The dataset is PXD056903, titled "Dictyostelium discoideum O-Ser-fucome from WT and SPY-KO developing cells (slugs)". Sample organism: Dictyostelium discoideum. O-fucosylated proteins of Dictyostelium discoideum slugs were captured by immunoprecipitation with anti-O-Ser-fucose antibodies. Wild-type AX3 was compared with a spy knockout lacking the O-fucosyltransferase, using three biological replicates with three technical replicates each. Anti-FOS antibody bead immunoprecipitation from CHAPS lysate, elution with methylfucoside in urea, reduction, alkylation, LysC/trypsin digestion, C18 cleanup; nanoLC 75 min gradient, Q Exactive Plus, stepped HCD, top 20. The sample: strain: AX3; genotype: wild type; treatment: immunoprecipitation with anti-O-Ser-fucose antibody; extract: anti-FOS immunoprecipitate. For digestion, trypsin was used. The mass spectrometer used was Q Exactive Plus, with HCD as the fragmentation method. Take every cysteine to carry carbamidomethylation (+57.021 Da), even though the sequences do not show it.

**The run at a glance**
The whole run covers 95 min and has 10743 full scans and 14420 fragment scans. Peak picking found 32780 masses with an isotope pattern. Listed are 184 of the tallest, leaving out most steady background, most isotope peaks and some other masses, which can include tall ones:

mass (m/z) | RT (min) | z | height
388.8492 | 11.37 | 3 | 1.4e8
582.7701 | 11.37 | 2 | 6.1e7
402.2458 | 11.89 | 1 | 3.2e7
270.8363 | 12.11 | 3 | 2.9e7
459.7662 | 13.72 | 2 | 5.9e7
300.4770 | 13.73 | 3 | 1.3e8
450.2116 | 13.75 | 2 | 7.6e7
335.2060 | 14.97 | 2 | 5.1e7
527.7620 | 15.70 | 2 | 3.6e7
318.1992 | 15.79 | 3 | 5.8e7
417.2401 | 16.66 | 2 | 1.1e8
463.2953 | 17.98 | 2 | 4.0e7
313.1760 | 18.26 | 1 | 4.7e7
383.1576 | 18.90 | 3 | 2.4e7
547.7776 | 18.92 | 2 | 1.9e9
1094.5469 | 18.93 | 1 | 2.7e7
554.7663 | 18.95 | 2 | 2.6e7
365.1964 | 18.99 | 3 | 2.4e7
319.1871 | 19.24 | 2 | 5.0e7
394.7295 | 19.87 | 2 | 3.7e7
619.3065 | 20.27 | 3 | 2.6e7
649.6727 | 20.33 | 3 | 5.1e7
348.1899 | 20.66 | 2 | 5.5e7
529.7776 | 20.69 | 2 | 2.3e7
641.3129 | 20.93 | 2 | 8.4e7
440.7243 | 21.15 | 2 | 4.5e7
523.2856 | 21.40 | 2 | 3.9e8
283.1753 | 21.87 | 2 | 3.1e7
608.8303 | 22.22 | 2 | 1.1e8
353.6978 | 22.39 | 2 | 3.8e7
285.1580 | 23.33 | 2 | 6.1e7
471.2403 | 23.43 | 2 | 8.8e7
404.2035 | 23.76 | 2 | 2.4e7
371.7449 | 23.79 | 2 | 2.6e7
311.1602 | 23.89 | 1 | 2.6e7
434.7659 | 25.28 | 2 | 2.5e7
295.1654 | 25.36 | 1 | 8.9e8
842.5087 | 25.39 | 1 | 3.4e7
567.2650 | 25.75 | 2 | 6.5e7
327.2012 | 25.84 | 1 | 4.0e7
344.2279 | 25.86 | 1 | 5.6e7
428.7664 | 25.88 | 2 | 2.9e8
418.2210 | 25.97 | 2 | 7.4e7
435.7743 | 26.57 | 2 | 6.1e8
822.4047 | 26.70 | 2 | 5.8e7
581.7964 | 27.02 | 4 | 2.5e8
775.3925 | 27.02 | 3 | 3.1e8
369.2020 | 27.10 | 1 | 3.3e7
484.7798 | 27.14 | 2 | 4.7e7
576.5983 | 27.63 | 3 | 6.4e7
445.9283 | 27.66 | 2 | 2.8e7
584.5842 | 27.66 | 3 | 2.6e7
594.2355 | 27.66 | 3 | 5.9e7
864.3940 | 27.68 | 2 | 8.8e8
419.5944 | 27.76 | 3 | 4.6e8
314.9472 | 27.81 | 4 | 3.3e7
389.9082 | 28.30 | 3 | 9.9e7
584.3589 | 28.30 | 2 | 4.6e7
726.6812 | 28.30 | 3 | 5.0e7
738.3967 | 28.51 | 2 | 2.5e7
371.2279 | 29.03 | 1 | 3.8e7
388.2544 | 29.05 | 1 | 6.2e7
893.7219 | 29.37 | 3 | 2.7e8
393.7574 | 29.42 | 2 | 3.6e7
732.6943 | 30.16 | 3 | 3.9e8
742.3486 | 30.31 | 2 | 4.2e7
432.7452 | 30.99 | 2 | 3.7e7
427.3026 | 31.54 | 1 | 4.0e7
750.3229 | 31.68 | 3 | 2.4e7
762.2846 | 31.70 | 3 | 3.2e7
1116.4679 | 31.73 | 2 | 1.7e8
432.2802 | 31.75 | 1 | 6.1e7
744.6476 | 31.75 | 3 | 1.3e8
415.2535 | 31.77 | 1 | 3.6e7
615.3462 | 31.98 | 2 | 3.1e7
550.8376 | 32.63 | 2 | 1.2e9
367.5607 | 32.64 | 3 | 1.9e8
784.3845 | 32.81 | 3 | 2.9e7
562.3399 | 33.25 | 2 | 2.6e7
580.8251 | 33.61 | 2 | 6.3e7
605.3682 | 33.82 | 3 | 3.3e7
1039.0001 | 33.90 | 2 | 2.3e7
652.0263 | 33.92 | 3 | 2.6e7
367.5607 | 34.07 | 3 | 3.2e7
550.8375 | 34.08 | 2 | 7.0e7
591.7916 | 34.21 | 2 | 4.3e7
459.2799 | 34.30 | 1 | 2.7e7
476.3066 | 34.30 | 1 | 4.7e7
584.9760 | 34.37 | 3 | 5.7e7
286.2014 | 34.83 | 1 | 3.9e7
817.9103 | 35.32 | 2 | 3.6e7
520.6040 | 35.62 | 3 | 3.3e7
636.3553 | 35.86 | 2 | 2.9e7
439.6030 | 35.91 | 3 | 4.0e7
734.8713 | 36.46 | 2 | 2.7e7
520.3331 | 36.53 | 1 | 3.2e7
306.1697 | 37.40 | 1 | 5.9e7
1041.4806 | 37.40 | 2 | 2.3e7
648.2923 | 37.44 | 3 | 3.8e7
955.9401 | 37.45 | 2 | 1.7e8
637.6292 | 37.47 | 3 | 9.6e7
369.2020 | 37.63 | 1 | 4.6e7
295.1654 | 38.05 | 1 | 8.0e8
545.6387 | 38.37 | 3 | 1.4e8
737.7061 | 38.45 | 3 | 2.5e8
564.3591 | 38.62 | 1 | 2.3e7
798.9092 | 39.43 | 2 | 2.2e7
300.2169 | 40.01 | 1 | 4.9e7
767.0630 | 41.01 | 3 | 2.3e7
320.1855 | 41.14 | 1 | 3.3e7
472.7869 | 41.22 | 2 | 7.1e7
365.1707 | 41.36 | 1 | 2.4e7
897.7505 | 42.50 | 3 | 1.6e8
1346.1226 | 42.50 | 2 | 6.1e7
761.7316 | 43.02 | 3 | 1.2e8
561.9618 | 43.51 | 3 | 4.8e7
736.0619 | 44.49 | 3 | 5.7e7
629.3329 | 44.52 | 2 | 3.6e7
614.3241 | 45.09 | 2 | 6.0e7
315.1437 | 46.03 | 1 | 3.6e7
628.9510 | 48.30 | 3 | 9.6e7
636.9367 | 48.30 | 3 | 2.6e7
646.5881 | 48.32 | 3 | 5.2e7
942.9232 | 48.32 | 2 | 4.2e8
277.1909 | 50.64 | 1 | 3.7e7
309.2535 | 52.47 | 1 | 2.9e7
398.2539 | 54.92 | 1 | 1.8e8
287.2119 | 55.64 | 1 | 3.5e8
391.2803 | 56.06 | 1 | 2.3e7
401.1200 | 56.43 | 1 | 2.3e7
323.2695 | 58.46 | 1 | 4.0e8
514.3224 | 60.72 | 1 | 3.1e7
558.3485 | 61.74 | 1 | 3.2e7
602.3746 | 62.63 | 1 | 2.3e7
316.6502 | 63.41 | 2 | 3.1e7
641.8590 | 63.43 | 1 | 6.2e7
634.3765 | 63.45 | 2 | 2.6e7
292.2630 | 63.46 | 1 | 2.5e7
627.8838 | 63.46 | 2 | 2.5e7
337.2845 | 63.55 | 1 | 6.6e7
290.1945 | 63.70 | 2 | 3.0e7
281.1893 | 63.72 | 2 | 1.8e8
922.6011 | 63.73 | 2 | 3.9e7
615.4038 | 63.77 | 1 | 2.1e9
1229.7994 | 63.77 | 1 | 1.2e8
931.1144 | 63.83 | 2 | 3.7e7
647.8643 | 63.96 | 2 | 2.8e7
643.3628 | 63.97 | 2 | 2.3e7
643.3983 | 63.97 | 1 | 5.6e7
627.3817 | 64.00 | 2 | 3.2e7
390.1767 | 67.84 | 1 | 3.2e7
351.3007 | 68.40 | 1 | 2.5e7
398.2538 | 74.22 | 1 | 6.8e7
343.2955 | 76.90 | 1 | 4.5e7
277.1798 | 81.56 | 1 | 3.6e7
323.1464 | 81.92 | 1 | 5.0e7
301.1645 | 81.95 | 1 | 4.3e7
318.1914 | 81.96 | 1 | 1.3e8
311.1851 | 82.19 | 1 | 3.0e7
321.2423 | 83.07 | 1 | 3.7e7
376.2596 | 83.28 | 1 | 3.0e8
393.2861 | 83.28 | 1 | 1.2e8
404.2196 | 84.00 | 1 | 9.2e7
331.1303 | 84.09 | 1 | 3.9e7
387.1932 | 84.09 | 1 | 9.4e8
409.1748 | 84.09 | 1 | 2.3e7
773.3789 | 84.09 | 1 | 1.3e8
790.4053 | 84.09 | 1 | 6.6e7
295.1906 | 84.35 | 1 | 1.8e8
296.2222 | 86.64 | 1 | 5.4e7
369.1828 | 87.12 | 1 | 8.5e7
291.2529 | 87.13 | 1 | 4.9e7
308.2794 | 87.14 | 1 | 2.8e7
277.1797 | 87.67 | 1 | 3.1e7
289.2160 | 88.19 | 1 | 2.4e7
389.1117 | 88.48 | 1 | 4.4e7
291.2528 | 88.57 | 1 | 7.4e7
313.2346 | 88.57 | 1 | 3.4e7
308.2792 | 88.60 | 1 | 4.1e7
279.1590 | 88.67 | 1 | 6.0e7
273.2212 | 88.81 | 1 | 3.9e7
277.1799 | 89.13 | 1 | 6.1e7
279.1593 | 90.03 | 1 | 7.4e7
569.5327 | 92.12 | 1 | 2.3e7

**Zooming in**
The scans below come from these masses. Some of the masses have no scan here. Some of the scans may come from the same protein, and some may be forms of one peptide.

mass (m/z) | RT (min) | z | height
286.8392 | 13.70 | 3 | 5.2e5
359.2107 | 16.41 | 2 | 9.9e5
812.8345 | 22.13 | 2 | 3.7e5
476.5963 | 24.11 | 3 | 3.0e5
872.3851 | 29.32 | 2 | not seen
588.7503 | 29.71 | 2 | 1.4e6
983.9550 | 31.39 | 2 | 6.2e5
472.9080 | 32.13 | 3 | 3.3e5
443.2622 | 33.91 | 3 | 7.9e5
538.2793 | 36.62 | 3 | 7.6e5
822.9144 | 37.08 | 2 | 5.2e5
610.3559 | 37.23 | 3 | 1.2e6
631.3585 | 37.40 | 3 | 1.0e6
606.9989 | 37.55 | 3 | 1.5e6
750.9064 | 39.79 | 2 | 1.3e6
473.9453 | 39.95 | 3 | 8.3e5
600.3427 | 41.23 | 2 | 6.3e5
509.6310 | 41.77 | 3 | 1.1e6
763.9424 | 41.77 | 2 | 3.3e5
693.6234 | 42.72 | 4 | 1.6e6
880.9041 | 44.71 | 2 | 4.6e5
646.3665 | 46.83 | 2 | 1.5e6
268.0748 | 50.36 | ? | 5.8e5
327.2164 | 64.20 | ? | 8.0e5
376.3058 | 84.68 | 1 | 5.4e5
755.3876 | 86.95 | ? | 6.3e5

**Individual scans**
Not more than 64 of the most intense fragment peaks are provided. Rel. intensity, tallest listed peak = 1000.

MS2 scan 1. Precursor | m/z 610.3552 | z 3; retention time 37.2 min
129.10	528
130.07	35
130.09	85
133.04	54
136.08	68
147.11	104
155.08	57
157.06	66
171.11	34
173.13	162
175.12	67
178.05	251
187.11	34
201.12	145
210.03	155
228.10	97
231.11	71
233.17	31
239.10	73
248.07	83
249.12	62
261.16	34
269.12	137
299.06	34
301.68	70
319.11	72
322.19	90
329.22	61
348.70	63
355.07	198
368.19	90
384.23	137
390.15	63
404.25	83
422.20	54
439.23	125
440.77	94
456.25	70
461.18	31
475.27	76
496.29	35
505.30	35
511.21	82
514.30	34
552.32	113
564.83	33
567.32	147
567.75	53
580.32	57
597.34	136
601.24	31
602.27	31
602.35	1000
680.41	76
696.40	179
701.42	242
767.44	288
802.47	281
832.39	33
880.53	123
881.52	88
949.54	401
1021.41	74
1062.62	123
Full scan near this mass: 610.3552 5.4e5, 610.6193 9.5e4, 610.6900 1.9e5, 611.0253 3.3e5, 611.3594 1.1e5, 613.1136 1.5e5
Assigned peaks: y1 +K (147.11) | y4 +TGV (404.25) | y5 +T (505.30) | y6 +P (602.35) | y6++ (301.68) | y7 +V (701.42) | y8 +T (802.47) | y9 +F (949.54) | y9++ (475.27) | y10 +I (1062.62) | b2 +SL (201.12) | b3 +K (329.22) | b6 +PGN (597.34) | b7 +V (696.40) | b7++ (348.70) | b8 +A (767.44) | b8++ (384.23) | b9 +I (880.53) | b9++ (440.77) | b10++ +F (514.30) | b11++ +T (564.83) | y1-H2O (129.10) | y1-NH3 (130.09) | b6-NH3 (580.32) | a2 (173.13) | internal PG (155.08) | internal VA (171.11) | internal FT-H2O (231.11) | internal IF-CO (233.17) | internal FT (249.12) | internal IF (261.16) | internal PGN (269.12) | internal PGNV (368.19) | internal PGNVA (439.23) | internal PTTGV (456.25) | internal PGNVAI (552.32)
Top candidate: SLKPGNVAIFTVPTTGVK
Probability correct: 0.99

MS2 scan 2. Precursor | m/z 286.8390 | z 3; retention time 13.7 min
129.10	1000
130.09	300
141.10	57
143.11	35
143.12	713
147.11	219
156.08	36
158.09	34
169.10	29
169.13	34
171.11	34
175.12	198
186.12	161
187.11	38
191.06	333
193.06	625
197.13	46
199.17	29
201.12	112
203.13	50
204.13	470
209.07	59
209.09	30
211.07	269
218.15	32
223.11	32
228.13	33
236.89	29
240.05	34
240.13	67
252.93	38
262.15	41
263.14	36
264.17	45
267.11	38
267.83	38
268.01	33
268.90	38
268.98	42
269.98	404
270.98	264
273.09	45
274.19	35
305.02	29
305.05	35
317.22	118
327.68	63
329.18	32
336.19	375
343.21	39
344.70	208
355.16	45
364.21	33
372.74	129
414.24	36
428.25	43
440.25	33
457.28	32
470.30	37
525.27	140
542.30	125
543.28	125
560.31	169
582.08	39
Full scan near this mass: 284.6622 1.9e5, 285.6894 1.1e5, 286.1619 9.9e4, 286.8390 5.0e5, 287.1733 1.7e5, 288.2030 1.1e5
Assigned peaks: y1 +K (147.11) | y2 +G (204.13) | y3 +L (317.22) | y5 +EN (560.31) | y6++ +K (344.70) | y7+++ +L (267.83) | b2 +GL (171.11) | b4 +KE (428.25) | b5 +N (542.30) | y1-H2O (129.10) | y1-NH3 (130.09) | y2-H2O (186.12) | y2-NH3 (187.11) | y4-NH3 (414.24) | y5-NH3 (543.28) | y6-NH3++ (336.19) | b3-H2O++ (141.10) | b5-NH3 (525.27) | b5-NH3++ (263.14) | a2 (143.12)
Top candidate: GLKENLGK
Probability correct: 0.90

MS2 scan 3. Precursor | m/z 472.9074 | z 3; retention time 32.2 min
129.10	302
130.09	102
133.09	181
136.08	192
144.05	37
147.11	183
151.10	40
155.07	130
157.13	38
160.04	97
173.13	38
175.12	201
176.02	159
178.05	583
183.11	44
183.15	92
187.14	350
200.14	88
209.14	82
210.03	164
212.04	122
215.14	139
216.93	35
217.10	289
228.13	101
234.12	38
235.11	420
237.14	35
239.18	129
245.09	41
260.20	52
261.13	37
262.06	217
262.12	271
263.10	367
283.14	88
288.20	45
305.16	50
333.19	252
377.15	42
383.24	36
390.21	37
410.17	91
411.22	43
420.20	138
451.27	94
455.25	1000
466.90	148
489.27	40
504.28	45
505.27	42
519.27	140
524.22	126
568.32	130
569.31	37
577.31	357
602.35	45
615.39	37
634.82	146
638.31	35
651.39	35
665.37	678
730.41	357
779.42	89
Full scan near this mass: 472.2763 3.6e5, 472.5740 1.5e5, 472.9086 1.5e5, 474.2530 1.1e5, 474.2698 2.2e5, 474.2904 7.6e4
Assigned peaks: y1 +K (147.11) | y3 +HV (383.24) | y5 +GQ (568.32) | y6 +P (665.37) | y6++ (333.19) | y7 +N (779.42) | y7++ (390.21) | y10++ +FNI (577.31) | y11++ +D (634.82) | b2 +FD (263.10) | b3 +F (410.17) | b4 +N (524.22) | y1-H2O (129.10) | y1-NH3 (130.09) | b2-H2O (245.09) | a2 (235.11) | p-NH3+++ (466.90) | internal PGQ (283.14) | internal DFN (377.15) | internal PGQH (420.20) | internal PGQHV (519.27)
Top candidate: FDFNINPGQHVK at M+1
Probability correct: 0.99

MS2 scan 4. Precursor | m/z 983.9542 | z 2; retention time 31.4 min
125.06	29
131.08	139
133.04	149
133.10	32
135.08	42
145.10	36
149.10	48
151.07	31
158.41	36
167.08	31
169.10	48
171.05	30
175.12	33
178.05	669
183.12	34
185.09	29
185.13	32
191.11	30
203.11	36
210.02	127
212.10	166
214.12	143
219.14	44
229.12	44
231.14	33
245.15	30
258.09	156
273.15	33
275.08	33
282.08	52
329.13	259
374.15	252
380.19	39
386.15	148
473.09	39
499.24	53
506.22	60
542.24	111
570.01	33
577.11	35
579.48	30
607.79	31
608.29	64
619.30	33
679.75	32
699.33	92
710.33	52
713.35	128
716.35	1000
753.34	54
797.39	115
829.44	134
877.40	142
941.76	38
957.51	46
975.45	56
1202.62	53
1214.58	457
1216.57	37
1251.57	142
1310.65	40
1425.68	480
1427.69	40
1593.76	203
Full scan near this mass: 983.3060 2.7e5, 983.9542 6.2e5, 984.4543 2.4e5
Assigned peaks: y1 +R (175.12) | y4 +GCN (506.22) | y5 +L (619.30) | y6 +P (716.35) | y7 +I (829.44) | y10 +PCQ (1214.58) | y10++ (607.79) | y12 +PN (1425.68) | y12++ (713.35) | y14 +PA (1593.76) | y14++ (797.39) | y15++ +C (877.40) | b2 +VN (214.12) | b3 +C (374.15) | b5 +PA (542.24) | b7 +PN (753.34) | b11 (1251.57) | y6-NH3 (699.33) | p-NH3++ (975.45) | internal PA (169.10) | internal PN (212.10) | internal CP (258.09) | internal NC (275.08) | internal CPA (329.13) | internal PAPN (380.19) | internal PCQ (386.15) | internal PCQI (499.24) | internal PNPCQI (710.33) | C(cam) immonium (133.04)
Top candidate: VNCPAPNPCQIPLGCNR
Probability correct: 0.99

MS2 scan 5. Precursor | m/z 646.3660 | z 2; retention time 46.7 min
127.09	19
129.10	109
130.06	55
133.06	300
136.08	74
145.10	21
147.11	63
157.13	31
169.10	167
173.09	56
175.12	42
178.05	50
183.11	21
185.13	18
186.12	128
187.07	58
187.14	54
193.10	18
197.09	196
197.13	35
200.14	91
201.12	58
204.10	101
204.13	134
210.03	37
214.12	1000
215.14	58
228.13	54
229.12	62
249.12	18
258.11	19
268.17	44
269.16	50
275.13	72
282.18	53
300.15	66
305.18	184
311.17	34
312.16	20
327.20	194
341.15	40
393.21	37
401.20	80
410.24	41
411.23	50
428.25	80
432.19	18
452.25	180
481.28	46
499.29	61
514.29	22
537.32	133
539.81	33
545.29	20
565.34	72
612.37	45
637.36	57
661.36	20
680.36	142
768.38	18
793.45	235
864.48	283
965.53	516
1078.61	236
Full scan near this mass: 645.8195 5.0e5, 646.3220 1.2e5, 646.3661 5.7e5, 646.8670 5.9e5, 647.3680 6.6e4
Assigned peaks: y1 +K (147.11) | y2 +G (204.13) | y3 +T (305.18) | y4 +F (452.25) | y5 +I (565.34) | y6 +D (680.36) | y7 +I (793.45) | y8 +A (864.48) | y9 +T (965.53) | y10 +I (1078.61) | y10++ (539.81) | b2 +VN (214.12) | b3 +I (327.20) | b4 +T (428.25) | b5 +A (499.29) | b6 +I (612.37) | y1-H2O (129.10) | b2-NH3 (197.09) | b4-H2O (410.24) | b4-NH3 (411.23) | b5-H2O (481.28) | a2 (186.12) | p-H2O++ (637.36) | internal TA-CO (145.10) | internal AI-CO (157.13) | internal TA (173.09) | internal AI (185.13) | internal IT-CO (187.14) | internal IT-H2O (197.13) | internal NI-CO (200.14) | internal ID-CO (201.12) | internal IT (215.14) | internal NI (228.13) | internal ID (229.12) | internal FT (249.12) | internal AID (300.15) | internal TAID (401.20)
Top candidate: VNITAIDIFTGK
Probability correct: 0.99

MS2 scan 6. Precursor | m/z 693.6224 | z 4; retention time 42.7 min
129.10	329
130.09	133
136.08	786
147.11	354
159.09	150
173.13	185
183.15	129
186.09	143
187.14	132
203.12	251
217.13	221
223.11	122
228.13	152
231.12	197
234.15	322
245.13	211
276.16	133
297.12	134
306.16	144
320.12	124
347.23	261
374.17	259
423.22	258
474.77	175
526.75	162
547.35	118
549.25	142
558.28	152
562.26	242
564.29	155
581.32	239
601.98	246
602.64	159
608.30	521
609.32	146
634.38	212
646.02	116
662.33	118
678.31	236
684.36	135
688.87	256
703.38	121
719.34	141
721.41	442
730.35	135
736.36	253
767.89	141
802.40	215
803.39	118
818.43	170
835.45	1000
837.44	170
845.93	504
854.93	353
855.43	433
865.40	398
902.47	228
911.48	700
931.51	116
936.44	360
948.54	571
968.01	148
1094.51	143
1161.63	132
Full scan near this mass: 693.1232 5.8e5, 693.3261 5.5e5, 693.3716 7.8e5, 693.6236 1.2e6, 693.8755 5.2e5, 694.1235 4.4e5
Assigned peaks: none made
Top candidate: unknown
Part of the spectrum fits: KKPISSTFNASPFESSIINSSSILSK, 4+, precursor 693.12. Ions: y1 (147.11) | y2 (234.15) | y3 (347.23) | y5 (547.35) | y7 (721.41) | y8 (835.45) | y9 (948.54) | b11 (1161.63)

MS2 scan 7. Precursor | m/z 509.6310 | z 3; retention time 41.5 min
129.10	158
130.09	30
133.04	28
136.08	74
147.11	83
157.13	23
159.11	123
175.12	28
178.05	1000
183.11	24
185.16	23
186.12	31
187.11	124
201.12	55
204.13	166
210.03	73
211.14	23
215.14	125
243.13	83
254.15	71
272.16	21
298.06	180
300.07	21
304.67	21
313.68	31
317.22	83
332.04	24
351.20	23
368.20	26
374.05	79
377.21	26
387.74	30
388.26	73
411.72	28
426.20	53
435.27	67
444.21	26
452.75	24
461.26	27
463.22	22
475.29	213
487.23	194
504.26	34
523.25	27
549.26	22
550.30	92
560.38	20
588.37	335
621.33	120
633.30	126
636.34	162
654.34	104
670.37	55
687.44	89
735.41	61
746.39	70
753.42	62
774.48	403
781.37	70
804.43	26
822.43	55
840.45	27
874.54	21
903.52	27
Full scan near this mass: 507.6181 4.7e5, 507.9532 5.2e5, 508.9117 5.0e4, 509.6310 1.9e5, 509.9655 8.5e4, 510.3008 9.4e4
Assigned peaks: y1 +K (147.11) | y2 +G (204.13) | y3 +L (317.22) | y3++ (159.11) | y4 +A (388.26) | y5 +S (475.29) | y6 +I (588.37) | y7 +V (687.44) | y8 +S (774.48) | y8++ (387.74) | b4 (444.21) | b6 +PL (654.34) | b7 +V (753.42) | b7++ (377.21) | b8 +S (840.45) | y1-H2O (129.10) | y1-NH3 (130.09) | y2-H2O (186.12) | y2-NH3 (187.11) | b4-H2O (426.20) | b5-H2O (523.25) | b6-H2O (636.34) | b7-H2O (735.41) | b7-H2O++ (368.20) | b8-H2O (822.43) | b8-H2O++ (411.72) | b9-H2O++ (461.26) | internal IS-H2O (183.11) | internal IS (201.12) | internal PL (211.14) | internal ISA-H2O (254.15) | internal ISA (272.16)
Top candidate: EGKEPLVSVISALGK
Probability correct: 0.99

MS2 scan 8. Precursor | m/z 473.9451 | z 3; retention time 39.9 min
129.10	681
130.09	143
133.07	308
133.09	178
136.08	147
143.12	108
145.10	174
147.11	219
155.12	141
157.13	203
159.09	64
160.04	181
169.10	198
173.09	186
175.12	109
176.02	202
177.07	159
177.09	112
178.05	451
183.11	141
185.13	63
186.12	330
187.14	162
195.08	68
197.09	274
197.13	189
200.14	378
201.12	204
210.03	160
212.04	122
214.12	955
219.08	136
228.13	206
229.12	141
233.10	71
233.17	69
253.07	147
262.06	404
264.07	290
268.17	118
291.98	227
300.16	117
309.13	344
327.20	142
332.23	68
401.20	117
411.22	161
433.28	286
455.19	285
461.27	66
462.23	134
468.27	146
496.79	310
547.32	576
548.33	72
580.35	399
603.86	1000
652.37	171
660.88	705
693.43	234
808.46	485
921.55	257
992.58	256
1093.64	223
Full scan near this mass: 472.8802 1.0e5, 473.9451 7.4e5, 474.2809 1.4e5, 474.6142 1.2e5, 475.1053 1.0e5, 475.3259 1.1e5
Compared with scan 5, this peptide measures about 128.10 Da heavier. Recurring here: scan 5's b2, b3 and y1. Moved by the same mass: that scan's y2 to 332.23 (y3 here), y3 to 433.28 (y4 here), y4 to 580.35 (y5 here), y5 to 693.43 (y6 here), y6 to 808.46 (y7 here).
Assigned peaks: y1 +K (147.11) | y3 +GK (332.23) | y4 +T (433.28) | y5 +F (580.35) | y6 +I (693.43) | y7 +D (808.46) | y8 +I (921.55) | y8++ (461.27) | y9 +A (992.58) | y9++ (496.79) | y10 +T (1093.64) | y10++ (547.32) | y11++ +I (603.86) | y12++ +N (660.88) | b2 +VN (214.12) | b3 +I (327.20) | y1-H2O (129.10) | y1-NH3 (130.09) | y12-NH3++ (652.37) | b2-NH3 (197.09) | b4-NH3 (411.22) | a2 (186.12) | p-NH3+++ (468.27) | internal TA-CO (145.10) | internal AI-CO (157.13) | internal TA (173.09) | internal AI (185.13) | internal NI-CO (200.14) | internal ID-CO (201.12) | internal NI (228.13) | internal ID (229.12) | internal AID (300.16) | internal TAID (401.20)
Top candidate: VNITAIDIFTGKK
Probability correct: 0.99

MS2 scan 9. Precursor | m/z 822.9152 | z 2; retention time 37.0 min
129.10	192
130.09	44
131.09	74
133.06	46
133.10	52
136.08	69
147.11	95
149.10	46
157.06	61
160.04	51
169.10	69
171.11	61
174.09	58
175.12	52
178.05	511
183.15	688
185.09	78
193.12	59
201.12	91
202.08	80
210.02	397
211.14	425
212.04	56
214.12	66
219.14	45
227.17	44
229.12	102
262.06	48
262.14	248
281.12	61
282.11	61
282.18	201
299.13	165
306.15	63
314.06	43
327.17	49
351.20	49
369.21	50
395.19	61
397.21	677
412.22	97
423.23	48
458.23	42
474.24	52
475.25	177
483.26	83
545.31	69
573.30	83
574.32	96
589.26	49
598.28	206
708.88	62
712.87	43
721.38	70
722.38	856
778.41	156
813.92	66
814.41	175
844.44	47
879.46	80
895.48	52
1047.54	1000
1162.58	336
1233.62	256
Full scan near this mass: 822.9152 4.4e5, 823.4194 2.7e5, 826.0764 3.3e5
Assigned peaks: y1 +K (147.11) | y2 +D (262.14) | y4 +NV (475.25) | y5 +V (574.32) | y6 +F (721.38) | y7 +G (778.41) | y8 +T (879.46) | y10 +PA (1047.54) | y11 +D (1162.58) | y12 +A (1233.62) | y14++ +PL (722.38) | b2 +NS (202.08) | b3 +P (299.13) | b4 +L (412.22) | b5 +A (483.26) | b6 +D (598.28) | y1-H2O (129.10) | y1-NH3 (130.09) | y4-NH3 (458.23) | b3-H2O (281.12) | b3-NH3 (282.11) | b4-NH3 (395.19) | a2 (174.09) | p-H2O++ (813.92) | p-NH3++ (814.41) | internal PA (169.10) | internal PL-CO (183.15) | internal SP (185.09) | internal PL (211.14) | internal VN (214.12) | internal PLA (282.18) | internal TGF (306.15) | internal PATG (327.17) | internal PLAD (397.21) | internal PATGF (474.24) | internal PATGFV (573.30)
Top candidate: NSPLADPATGFVNVDK
Probability correct: 0.99

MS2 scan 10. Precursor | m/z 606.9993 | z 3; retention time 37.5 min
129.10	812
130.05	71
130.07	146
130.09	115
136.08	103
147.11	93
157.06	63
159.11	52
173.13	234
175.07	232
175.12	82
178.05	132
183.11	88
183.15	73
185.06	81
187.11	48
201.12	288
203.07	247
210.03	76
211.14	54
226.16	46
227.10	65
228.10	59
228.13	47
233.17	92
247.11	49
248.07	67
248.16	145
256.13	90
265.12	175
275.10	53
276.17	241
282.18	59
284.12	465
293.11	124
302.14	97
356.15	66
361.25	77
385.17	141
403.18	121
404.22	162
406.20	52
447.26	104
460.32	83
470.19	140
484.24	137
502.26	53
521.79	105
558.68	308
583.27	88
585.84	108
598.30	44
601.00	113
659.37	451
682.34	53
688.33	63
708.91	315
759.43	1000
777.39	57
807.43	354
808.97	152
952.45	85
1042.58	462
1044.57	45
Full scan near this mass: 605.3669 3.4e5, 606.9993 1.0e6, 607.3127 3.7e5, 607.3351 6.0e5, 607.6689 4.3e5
Assigned peaks: y1 +K (147.11) | y2 +T (248.16) | y3 +L (361.25) | y4 +V (460.32) | y9 (1042.58) | y9++ (521.79) | y10++ +K (585.84) | y11++ +F (659.37) | y12++ +V (708.91) | y13++ +T (759.43) | y14++ +V (808.97) | b2 +DS (203.07) | b3 +V (302.14) | b4 +T (403.18) | y1-H2O (129.10) | y1-NH3 (130.09) | b2-H2O (185.06) | b3-H2O (284.12) | b4-H2O (385.17) | b5-H2O (484.24) | a2 (175.07) | p-H2O+++ (601.00) | internal SV-CO (159.11) | internal VT-CO (173.13) | internal VT-H2O (183.11) | internal SV (187.11) | internal VT (201.12) | internal KP (226.16) | internal PE (227.10) | internal NI (228.13) | internal FK (276.17) | internal PEE (356.15) | internal VTVF (447.26) | internal PEEN (470.19) | internal PEENI (583.27) | internal PEENIV (682.34)
Top candidate: DSVTVFKPEENIVLTK
Probability correct: 0.99

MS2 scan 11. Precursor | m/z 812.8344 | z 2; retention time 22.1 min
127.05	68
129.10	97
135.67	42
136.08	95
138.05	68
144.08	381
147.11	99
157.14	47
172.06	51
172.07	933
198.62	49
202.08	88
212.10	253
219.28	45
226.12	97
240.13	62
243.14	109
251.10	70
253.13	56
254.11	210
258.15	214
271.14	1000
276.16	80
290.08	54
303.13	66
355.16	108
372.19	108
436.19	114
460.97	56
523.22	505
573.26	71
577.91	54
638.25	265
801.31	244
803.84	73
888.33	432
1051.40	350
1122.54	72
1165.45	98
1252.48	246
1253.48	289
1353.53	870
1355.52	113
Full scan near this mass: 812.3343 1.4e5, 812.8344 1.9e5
Assigned peaks: y1 +K (147.11) | y2 +E (276.16) | y3 +C (436.19) | y4 +S (523.22) | y5 +D (638.25) | y6 +Y (801.31) | y7 +S (888.33) | y8 +Y (1051.40) | y9 +N (1165.45) | y10 +S (1252.48) | y11 +T (1353.53) | b2 +NG (172.07) | b3 +V (271.14) | b4 +T (372.19) | b6 +SN (573.26) | y1-H2O (129.10) | y2-H2O (258.15) | b3-H2O (253.13) | b3-NH3 (254.11) | b4-NH3 (355.16) | a2 (144.08) | a3 (243.14) | internal SN (202.08) | internal YS (251.10) | internal CE (290.08) | internal TSN (303.13) | Y immonium (136.08) | y10 iso1 (1253.48)
Top candidate: NGVTSNYSYDSCEK at M+1
Probability correct: 0.99

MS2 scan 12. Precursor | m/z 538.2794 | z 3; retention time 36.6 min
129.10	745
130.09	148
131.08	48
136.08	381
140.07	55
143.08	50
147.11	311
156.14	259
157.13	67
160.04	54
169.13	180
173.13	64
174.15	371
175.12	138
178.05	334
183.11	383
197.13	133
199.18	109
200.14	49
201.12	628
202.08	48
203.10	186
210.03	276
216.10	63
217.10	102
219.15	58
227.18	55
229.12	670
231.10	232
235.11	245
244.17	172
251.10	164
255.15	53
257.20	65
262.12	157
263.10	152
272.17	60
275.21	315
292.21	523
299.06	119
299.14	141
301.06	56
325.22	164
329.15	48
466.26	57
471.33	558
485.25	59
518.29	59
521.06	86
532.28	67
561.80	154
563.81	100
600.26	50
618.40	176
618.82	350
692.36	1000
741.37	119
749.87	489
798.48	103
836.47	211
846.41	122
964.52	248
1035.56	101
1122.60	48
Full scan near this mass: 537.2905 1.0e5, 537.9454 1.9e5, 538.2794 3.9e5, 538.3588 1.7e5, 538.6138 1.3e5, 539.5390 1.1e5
Assigned peaks: y1 +K (147.11) | y2 +K (275.21) | y4 +PV (471.33) | y5 +F (618.40) | y7 +SM (836.47) | y9 +GA (964.52) | y10 +A (1035.56) | y10++ (518.29) | y11 +S (1122.60) | y11++ (561.80) | y12++ +N (618.82) | y13++ +F (692.36) | y14++ +D (749.87) | b2 +LD (229.12) | y1-H2O (129.10) | y1-NH3 (130.09) | y2-H2O (257.20) | a2 (201.12) | internal PV-CO (169.13) | internal PV (197.13) | internal NS (202.08) | internal SAG (216.10) | internal DF-CO (235.11) | internal FN (262.12) | internal DF (263.10) | internal PVK (325.22)
Top candidate: LDFNSAGASMFPVKK at M+1
Probability correct: 0.99

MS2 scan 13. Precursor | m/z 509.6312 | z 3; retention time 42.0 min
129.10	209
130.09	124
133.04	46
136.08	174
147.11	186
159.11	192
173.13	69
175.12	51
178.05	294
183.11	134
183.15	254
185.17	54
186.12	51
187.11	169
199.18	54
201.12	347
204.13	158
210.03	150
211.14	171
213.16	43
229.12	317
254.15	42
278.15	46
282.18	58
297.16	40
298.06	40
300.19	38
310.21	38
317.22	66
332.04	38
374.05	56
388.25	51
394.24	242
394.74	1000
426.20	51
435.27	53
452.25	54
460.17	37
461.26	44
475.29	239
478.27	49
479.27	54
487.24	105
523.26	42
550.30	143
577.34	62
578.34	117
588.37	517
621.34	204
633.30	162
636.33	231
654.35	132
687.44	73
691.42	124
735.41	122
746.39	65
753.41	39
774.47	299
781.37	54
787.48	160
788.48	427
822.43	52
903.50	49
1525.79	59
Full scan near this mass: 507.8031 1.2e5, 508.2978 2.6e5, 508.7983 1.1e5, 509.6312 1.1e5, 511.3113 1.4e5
Same precursor as scan 7. Shared peaks include scan 7's y2, y3, y3++, y4, y5, y6, y7 and y8.
Assigned peaks: y1 +K (147.11) | y2 +G (204.13) | y3 +L (317.22) | y3++ (159.11) | y4 +A (388.25) | y5 +S (475.29) | y6 +I (588.37) | y7 +V (687.44) | y8 +S (774.47) | b6 (654.35) | b7 +V (753.41) | y1-H2O (129.10) | y1-NH3 (130.09) | y2-H2O (186.12) | y2-NH3 (187.11) | y3-NH3 (300.19) | b3-H2O (297.16) | b4-H2O (426.20) | b5-H2O (523.26) | b6-H2O (636.33) | b7-H2O (735.41) | b8-H2O (822.43) | b9-H2O++ (461.26) | internal PLV (310.21)
Top candidate: EGKEPLVSVISALGK
Probability correct: 0.99

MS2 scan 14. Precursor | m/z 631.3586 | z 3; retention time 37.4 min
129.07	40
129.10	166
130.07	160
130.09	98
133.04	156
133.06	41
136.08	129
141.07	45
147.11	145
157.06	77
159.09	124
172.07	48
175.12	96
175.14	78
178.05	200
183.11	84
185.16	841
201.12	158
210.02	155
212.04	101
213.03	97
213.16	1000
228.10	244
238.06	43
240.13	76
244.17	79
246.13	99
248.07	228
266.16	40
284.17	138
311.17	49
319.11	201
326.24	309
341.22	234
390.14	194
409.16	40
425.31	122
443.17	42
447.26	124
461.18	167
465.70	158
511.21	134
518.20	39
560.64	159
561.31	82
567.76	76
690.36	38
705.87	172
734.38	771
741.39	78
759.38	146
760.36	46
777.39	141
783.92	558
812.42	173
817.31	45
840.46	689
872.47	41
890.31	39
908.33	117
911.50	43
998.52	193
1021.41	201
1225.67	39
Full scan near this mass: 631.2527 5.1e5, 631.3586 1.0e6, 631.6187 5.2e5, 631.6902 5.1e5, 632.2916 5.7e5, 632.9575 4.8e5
Assigned peaks: y1 +K (147.11) | y2 +H (284.17) | y6 (741.39) | y7 +A (812.42) | y8 +V (911.50) | y9 +S (998.52) | y12 +GGL (1225.67) | y15++ +GGA (705.87) | y16++ +G (734.38) | y17++ +V (783.92) | y18++ +I (840.46) | y18+++ (560.64) | b2 +IV (213.16) | b3 +I (326.24) | b4 +V (425.31) | y1-H2O (129.10) | y1-NH3 (130.09) | y2-H2O (266.16) | a2 (185.16) | internal GA (129.07) | internal GGG (172.07) | internal LS-H2O (183.11) | internal LS (201.12)
Top candidate: IVIVGGGAGGLSVASQLEHK
Probability correct: 0.99

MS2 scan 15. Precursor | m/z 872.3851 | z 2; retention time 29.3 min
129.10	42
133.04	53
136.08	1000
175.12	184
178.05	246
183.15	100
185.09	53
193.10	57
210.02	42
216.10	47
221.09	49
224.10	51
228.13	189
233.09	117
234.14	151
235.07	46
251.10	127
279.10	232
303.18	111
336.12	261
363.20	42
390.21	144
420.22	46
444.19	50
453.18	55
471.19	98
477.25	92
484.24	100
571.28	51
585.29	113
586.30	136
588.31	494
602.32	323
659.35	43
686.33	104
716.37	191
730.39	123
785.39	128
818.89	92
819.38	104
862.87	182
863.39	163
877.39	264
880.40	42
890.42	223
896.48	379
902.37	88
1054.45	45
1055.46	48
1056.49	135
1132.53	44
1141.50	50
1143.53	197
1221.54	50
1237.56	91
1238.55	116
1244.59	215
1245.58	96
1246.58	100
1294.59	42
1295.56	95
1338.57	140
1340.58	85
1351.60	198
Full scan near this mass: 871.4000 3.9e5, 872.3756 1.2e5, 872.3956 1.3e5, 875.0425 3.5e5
Assigned peaks: y2 +SK (234.14) | y4 +SY (484.24) | y5 +T (585.29) | y6 +T (686.33) | y8 +PI (896.48) | y9 +C (1056.49) | y10 +S (1143.53) | y11 +T (1244.59) | b2 +YD (279.10) | b3 +G (336.12) | y1-H2O (129.10) | a2 (251.10) | p-H2O++ (862.87) | C(cam) immonium (133.04) | Y immonium (136.08) | y5 iso1 (586.30)
Top candidate: YDGYTSCPITTSYSK at M+1
Probability correct: 0.99

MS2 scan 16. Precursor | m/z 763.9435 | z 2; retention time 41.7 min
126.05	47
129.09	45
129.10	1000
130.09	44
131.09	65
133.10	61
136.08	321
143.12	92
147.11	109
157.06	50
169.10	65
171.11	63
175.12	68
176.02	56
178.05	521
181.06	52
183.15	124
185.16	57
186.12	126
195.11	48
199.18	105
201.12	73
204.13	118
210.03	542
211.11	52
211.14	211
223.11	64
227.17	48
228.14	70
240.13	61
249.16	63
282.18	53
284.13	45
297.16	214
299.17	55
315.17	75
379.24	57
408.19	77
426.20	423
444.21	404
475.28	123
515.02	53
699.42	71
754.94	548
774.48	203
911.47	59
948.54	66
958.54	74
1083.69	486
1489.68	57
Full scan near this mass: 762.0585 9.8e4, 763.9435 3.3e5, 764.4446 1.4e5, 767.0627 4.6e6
Same neutral mass as scan 13, in a different charge state and at about the same time. Shared peaks include that scan's y1, y2, y5 and y8.
Assigned peaks: y1 +K (147.11) | y2 +G (204.13) | y5 +SAL (475.28) | y8 +SVI (774.48) | y11 +PLV (1083.69) | y14++ +GKE (699.42) | b3 +EGK (315.17) | b4 +E (444.21) | y1-H2O (129.10) | y1-NH3 (130.09) | y2-H2O (186.12) | b3-H2O (297.16) | b4-H2O (426.20) | p-H2O++ (754.94)
Top candidate: EGKEPLVSVISALGK
Probability correct: 0.99

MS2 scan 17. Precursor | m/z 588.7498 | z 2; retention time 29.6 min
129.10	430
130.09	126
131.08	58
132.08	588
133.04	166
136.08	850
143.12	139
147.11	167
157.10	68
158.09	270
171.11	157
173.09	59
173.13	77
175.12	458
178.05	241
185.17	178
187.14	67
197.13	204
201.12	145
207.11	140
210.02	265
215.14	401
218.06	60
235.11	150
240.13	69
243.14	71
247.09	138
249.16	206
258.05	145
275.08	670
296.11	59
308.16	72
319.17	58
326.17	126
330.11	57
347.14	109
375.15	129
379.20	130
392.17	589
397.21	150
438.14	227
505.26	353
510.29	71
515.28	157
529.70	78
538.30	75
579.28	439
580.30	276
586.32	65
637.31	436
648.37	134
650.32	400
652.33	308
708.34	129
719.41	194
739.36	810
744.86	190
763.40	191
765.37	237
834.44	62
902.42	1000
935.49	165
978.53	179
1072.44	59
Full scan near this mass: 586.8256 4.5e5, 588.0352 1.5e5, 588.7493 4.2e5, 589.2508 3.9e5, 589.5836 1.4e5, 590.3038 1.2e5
Assigned peaks: y1 +R (175.12) | y3 +GC (392.17) | y4 +I (505.26) | y5 +F (652.33) | y6 +S (739.36) | y7 +Y (902.42) | b2 +NC (275.08) | b3 +Y (438.14) | y1-NH3 (158.09) | y3-NH3 (375.15) | b2-NH3 (258.05) | a2 (247.09) | internal IG-CO (143.12) | internal IG (171.11) | internal SF-CO (207.11) | internal GC (218.06) | internal SF (235.11) | C(cam) immonium (133.04) | Y immonium (136.08)
Top candidate: NCYSFIGCR
Probability correct: 0.99
Likely also present: ELTALAPSTM[Oxidation]K, 2+, precursor 589.31. Ions: y1 (147.11) | b2 (243.14) | y5 (579.28) | y6 (650.32) | y7 (763.40) | y8 (834.44) | y9 (935.49)

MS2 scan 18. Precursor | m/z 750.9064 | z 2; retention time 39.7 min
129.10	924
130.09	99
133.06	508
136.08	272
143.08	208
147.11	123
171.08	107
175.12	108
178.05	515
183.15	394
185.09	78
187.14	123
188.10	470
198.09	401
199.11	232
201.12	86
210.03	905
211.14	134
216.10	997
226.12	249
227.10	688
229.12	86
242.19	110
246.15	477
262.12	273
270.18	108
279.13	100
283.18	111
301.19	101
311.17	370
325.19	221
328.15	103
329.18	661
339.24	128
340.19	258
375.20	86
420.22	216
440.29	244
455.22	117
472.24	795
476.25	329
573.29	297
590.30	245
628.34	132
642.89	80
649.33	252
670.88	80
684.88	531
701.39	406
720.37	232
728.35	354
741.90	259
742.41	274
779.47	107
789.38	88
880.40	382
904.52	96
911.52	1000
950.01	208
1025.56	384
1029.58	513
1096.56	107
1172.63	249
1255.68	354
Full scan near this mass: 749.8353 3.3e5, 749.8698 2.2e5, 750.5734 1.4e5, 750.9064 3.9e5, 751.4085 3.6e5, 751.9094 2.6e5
Assigned peaks: y1 +N (133.06) | y2 +I (246.15) | y4 +PE (472.24) | y5 +T (573.29) | y6 +K (701.39) | y8 +PI (911.52) | y9 +N (1025.56) | y10 +F (1172.63) | b2 +NT (216.10) | b3 +L (329.18) | b4 +F (476.25) | b5 +N (590.30) | b9 (1029.58) | b11 +PE (1255.68) | b11++ (628.34) | b12++ +I (684.88) | y2-NH3 (229.12) | y4-NH3 (455.22) | b2-H2O (198.09) | b3-H2O (311.17) | a2 (188.10) | a3 (301.19) | p-H2O++ (741.90) | internal PI-CO (183.15) | internal TP (199.11) | internal PI (211.14) | internal PE (227.10) | internal IK (242.19) | internal FN (262.12) | internal NPI (325.19) | internal TPE (328.15) | internal PIK (339.24) | internal PEI (340.19) | internal PIKT (440.29)
Top candidate: NTLFNPIKTPEIN
Probability correct: 0.99

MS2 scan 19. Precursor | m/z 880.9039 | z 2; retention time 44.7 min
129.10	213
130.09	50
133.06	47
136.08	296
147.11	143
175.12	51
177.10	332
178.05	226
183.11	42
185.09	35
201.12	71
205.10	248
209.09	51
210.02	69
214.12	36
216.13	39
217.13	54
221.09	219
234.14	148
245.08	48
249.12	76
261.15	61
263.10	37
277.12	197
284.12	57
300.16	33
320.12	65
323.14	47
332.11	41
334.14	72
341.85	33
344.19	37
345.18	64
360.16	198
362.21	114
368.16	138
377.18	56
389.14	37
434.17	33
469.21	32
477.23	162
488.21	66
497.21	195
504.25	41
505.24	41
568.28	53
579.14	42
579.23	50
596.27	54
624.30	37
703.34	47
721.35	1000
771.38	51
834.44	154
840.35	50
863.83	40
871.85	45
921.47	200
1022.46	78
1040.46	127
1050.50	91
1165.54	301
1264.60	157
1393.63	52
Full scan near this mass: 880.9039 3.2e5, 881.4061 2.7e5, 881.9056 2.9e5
Assigned peaks: y1 +K (147.11) | y2 +S (234.14) | y3 +Q (362.21) | y4 +D (477.23) | y5 +F (624.30) | y6 +P (721.35) | y7 +L (834.44) | y8 +S (921.47) | y9 +E (1050.50) | y10 +D (1165.54) | y11 +V (1264.60) | y12 +E (1393.63) | b2 +YG (221.09) | b3 +F (368.16) | b4 +E (497.21) | b5 +V (596.27) | b7 +DE (840.35) | b9 +SL (1040.46) | y1-H2O (129.10) | y1-NH3 (130.09) | y2-H2O (216.13) | y3-H2O (344.19) | y3-NH3 (345.18) | y6-H2O (703.34) | b9-H2O (1022.46) | a4 (469.21) | internal GF-CO (177.10) | internal SL-H2O (183.11) | internal SL (201.12) | internal GF (205.10) | internal DE (245.08) | internal FE-CO (249.12) | internal FD (263.10) | internal FE (277.12) | internal GFE (334.14) | internal PFD (360.16) | internal PFDQ (488.21) | Y immonium (136.08)
Top candidate: YGFEVDESLPFDQSK
Probability correct: 0.99

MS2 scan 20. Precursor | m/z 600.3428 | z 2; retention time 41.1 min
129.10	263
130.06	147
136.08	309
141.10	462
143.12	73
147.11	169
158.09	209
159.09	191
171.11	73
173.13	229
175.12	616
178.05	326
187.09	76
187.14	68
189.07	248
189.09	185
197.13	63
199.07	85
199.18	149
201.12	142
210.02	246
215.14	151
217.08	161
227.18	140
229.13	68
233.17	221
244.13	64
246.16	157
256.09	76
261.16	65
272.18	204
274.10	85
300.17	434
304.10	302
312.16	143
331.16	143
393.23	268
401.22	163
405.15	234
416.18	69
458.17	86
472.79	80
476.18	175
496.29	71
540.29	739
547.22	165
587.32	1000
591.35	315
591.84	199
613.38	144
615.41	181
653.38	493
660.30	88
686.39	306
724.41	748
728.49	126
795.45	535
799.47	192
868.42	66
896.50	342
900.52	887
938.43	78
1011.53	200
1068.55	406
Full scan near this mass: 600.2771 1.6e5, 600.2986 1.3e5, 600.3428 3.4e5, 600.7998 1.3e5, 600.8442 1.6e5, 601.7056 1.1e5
Assigned peaks: y1 +R (175.12) | y5 (587.32) | y6 +V (686.39) | y7 +L (799.47) | y8 +T (900.52) | b2 +IW (300.17) | b3 +T (401.22) | b5 +LV (613.38) | y1-NH3 (158.09) | b4-H2O (496.29) | a2 (272.18) | p-NH3++ (591.84) | W immonium (159.09)
Top candidate: IWTLVPESVR
Probability correct: 0.99

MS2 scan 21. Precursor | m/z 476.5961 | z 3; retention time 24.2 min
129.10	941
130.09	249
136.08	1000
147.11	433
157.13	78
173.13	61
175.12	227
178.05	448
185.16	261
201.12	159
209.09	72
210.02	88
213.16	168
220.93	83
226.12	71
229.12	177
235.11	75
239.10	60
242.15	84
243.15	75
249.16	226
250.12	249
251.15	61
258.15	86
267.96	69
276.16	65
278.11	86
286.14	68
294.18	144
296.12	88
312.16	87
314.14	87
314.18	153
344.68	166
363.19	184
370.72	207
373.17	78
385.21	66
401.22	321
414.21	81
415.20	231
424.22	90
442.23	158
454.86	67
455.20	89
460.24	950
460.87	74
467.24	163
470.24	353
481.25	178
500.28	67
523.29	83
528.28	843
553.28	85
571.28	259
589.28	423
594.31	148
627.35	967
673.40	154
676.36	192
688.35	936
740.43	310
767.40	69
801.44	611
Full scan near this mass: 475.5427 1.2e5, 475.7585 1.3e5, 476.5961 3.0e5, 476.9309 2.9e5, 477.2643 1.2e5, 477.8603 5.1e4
Assigned peaks: y1 +K (147.11) | y2 +E (276.16) | y3 +S (363.19) | y4 +P (460.24) | y5 +E (589.28) | y6 +V (688.35) | y6++ (344.68) | y7 +I (801.44) | y7++ (401.22) | b2 +NK (243.15) | b4 +GD (415.20) | b5 +I (528.28) | b6 +V (627.35) | b6++ (314.18) | b7 +I (740.43) | b7++ (370.72) | y1-H2O (129.10) | y1-NH3 (130.09) | y2-H2O (258.15) | y4-H2O (442.23) | y5-H2O (571.28) | y5-H2O++ (286.14) | b2-NH3 (226.12) | a5 (500.28) | internal IV-CO (185.16) | internal DI-CO (201.12) | internal IV (213.16) | internal DI (229.12) | internal EPS-H2O (296.12) | internal EPS (314.14) | internal GDIV (385.21)
Top candidate: NKGDIVIVEPSEK
Probability correct: 0.99

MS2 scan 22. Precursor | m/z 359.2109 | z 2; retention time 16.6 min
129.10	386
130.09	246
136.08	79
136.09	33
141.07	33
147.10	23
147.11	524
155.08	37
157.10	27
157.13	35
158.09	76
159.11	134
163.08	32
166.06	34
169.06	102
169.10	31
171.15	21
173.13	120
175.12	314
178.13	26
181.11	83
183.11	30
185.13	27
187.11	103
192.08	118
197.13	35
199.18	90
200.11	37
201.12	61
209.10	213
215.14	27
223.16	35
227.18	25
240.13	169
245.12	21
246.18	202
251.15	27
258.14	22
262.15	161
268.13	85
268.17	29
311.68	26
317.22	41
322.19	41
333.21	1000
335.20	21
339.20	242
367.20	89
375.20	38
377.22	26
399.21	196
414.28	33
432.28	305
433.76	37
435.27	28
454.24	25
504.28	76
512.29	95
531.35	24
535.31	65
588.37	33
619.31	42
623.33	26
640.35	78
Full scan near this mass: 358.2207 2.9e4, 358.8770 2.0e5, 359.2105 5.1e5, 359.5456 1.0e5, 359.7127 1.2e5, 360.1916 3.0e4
Assigned peaks: y1 +K (147.11) | y2 +V (246.18) | y3 +S (333.21) | y4 +V (432.28) | y5 +V (531.35) | y6 +G (588.37) | y1-H2O (129.10) | y1-NH3 (130.09) | b2-H2O (169.06) | b3-H2O (268.13) | b4-H2O (367.20) | a3 (258.14) | internal GV (157.10) | internal VS-CO (159.11) | internal VS-H2O (169.10) | internal VS (187.11)
Top candidate: EGVVSVK
Probability correct: 0.98
Likely also present: AHILQIHSR, 3+, precursor 358.88. Ions: y1 (175.12) | b2 (209.10) | y2 (262.15) | b3 (322.19) | y3 (399.21) | b4 (435.27) | y4 (512.29) | y5 (640.35)

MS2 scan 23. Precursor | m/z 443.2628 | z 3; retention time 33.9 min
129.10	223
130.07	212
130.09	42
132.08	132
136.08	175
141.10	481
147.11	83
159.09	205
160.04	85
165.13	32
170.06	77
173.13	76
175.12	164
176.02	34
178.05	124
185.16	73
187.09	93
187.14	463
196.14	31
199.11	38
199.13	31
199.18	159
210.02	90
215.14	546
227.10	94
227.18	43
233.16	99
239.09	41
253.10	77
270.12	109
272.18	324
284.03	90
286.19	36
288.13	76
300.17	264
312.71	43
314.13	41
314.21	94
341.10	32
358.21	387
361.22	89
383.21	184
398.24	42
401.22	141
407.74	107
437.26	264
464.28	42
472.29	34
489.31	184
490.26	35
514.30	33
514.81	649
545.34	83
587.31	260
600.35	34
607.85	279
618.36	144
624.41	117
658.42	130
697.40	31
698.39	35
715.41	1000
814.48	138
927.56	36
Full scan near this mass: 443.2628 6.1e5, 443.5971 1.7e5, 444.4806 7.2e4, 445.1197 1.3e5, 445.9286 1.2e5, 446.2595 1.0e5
Relative to scan 20, this peptide measures about 128.10 Da heavier. The peaks in common include that scan's b2 and b3. Moved by the same mass: that scan's y5 to 715.41 (y6 here), y6 to 814.48 (y7 here), y7 to 927.56 (y8 here).
Assigned peaks: y1 +K (147.11) | y4 +SVR (489.31) | y5 +E (618.36) | y6 +P (715.41) | y6++ (358.21) | y7 +V (814.48) | y7++ (407.74) | y8 +L (927.56) | y8++ (464.28) | y9++ +T (514.81) | y10++ +W (607.85) | b2 +IW (300.17) | b3 +T (401.22) | b4 +L (514.30) | y1-H2O (129.10) | y1-NH3 (130.09) | y2-NH3 (286.19) | y4-NH3 (472.29) | y5-H2O (600.35) | y6-H2O (697.40) | y6-NH3 (698.39) | b3-H2O (383.21) | a2 (272.18) | p-H2O+++ (437.26) | internal TL-CO (187.14) | internal PE-CO (199.11) | internal TL (215.14) | internal PE (227.10) | internal WT-H2O (270.12) | internal WT (288.13) | internal PES (314.13) | internal TLV (314.21) | W immonium (159.09)
Top candidate: IWTLVPESVRK
Probability correct: 0.99

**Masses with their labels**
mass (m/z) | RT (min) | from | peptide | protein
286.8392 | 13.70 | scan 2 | GLKENLGK | sqor
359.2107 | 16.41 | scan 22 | EGVVSVK | eif5a
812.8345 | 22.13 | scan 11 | NGVTSNYSYDSCEK at M+1 | sqor
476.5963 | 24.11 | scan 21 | NKGDIVIVEPSEK | sqor
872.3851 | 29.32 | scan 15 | YDGYTSCPITTSYSK at M+1 | sqor
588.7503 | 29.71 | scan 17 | NCYSFIGCR | Uncharacterized protein (Q55BT6)
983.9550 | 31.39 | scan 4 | VNCPAPNPCQIPLGCNR | Uncharacterized protein (Q55BT6)
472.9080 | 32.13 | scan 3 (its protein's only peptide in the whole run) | FDFNINPGQHVK at M+1 | phosphatidylserine decarboxylase (C7FZZ8) (rests on one peptide)
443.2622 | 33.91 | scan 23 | IWTLVPESVRK | rpl27a
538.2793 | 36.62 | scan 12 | LDFNSAGASMFPVKK at M+1 | sqor
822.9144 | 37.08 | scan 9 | NSPLADPATGFVNVDK | sqor
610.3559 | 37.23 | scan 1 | SLKPGNVAIFTVPTTGVK | sqor
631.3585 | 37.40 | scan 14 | IVIVGGGAGGLSVASQLEHK | sqor
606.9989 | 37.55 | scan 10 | DSVTVFKPEENIVLTK | sqor
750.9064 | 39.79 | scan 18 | NTLFNPIKTPEIN | sqor
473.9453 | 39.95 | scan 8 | VNITAIDIFTGKK | eif5a
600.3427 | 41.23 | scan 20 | IWTLVPESVR | rpl27a
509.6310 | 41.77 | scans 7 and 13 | EGKEPLVSVISALGK | eif5a
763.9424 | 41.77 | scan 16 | EGKEPLVSVISALGK | eif5a
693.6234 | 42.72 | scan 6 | unassigned | -
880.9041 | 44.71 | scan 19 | YGFEVDESLPFDQSK | sqor
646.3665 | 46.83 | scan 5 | VNITAIDIFTGK | eif5a
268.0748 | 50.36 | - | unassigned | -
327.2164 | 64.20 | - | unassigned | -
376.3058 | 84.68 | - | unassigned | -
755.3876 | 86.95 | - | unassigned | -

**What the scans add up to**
- Scans 1, 2, 9, 10, 11, 12, 14, 15, 18, 19 and 21: 11 peptides of Sulfide:quinone oxidoreductase, mitochondrial (sqor, Q54DK1). These scans cover residues 47-66, 69-81, 118-133, 158-179, 186-203, 230-244, 306-321, 374-388, 396-410 and 440-452 of its 452 residues.
- Scans 4 and 17: 2 peptides of Uncharacterized protein (DDB_G0270368, Q55BT6). These scans cover residues 32-40 and 100-116 of its 370 residues.
- Scans 5, 7, 8, 13, 16 and 22: 4 peptides of Eukaryotic translation initiation factor 5A (eif5a, P13651). These scans cover residues 61-73 and 134-155 of its 159 residues.
- Scans 20 and 23: 2 peptides of Large ribosomal subunit protein uL15 (rpl27a, P48160). These scans cover residues 78-88 of its 148 residues.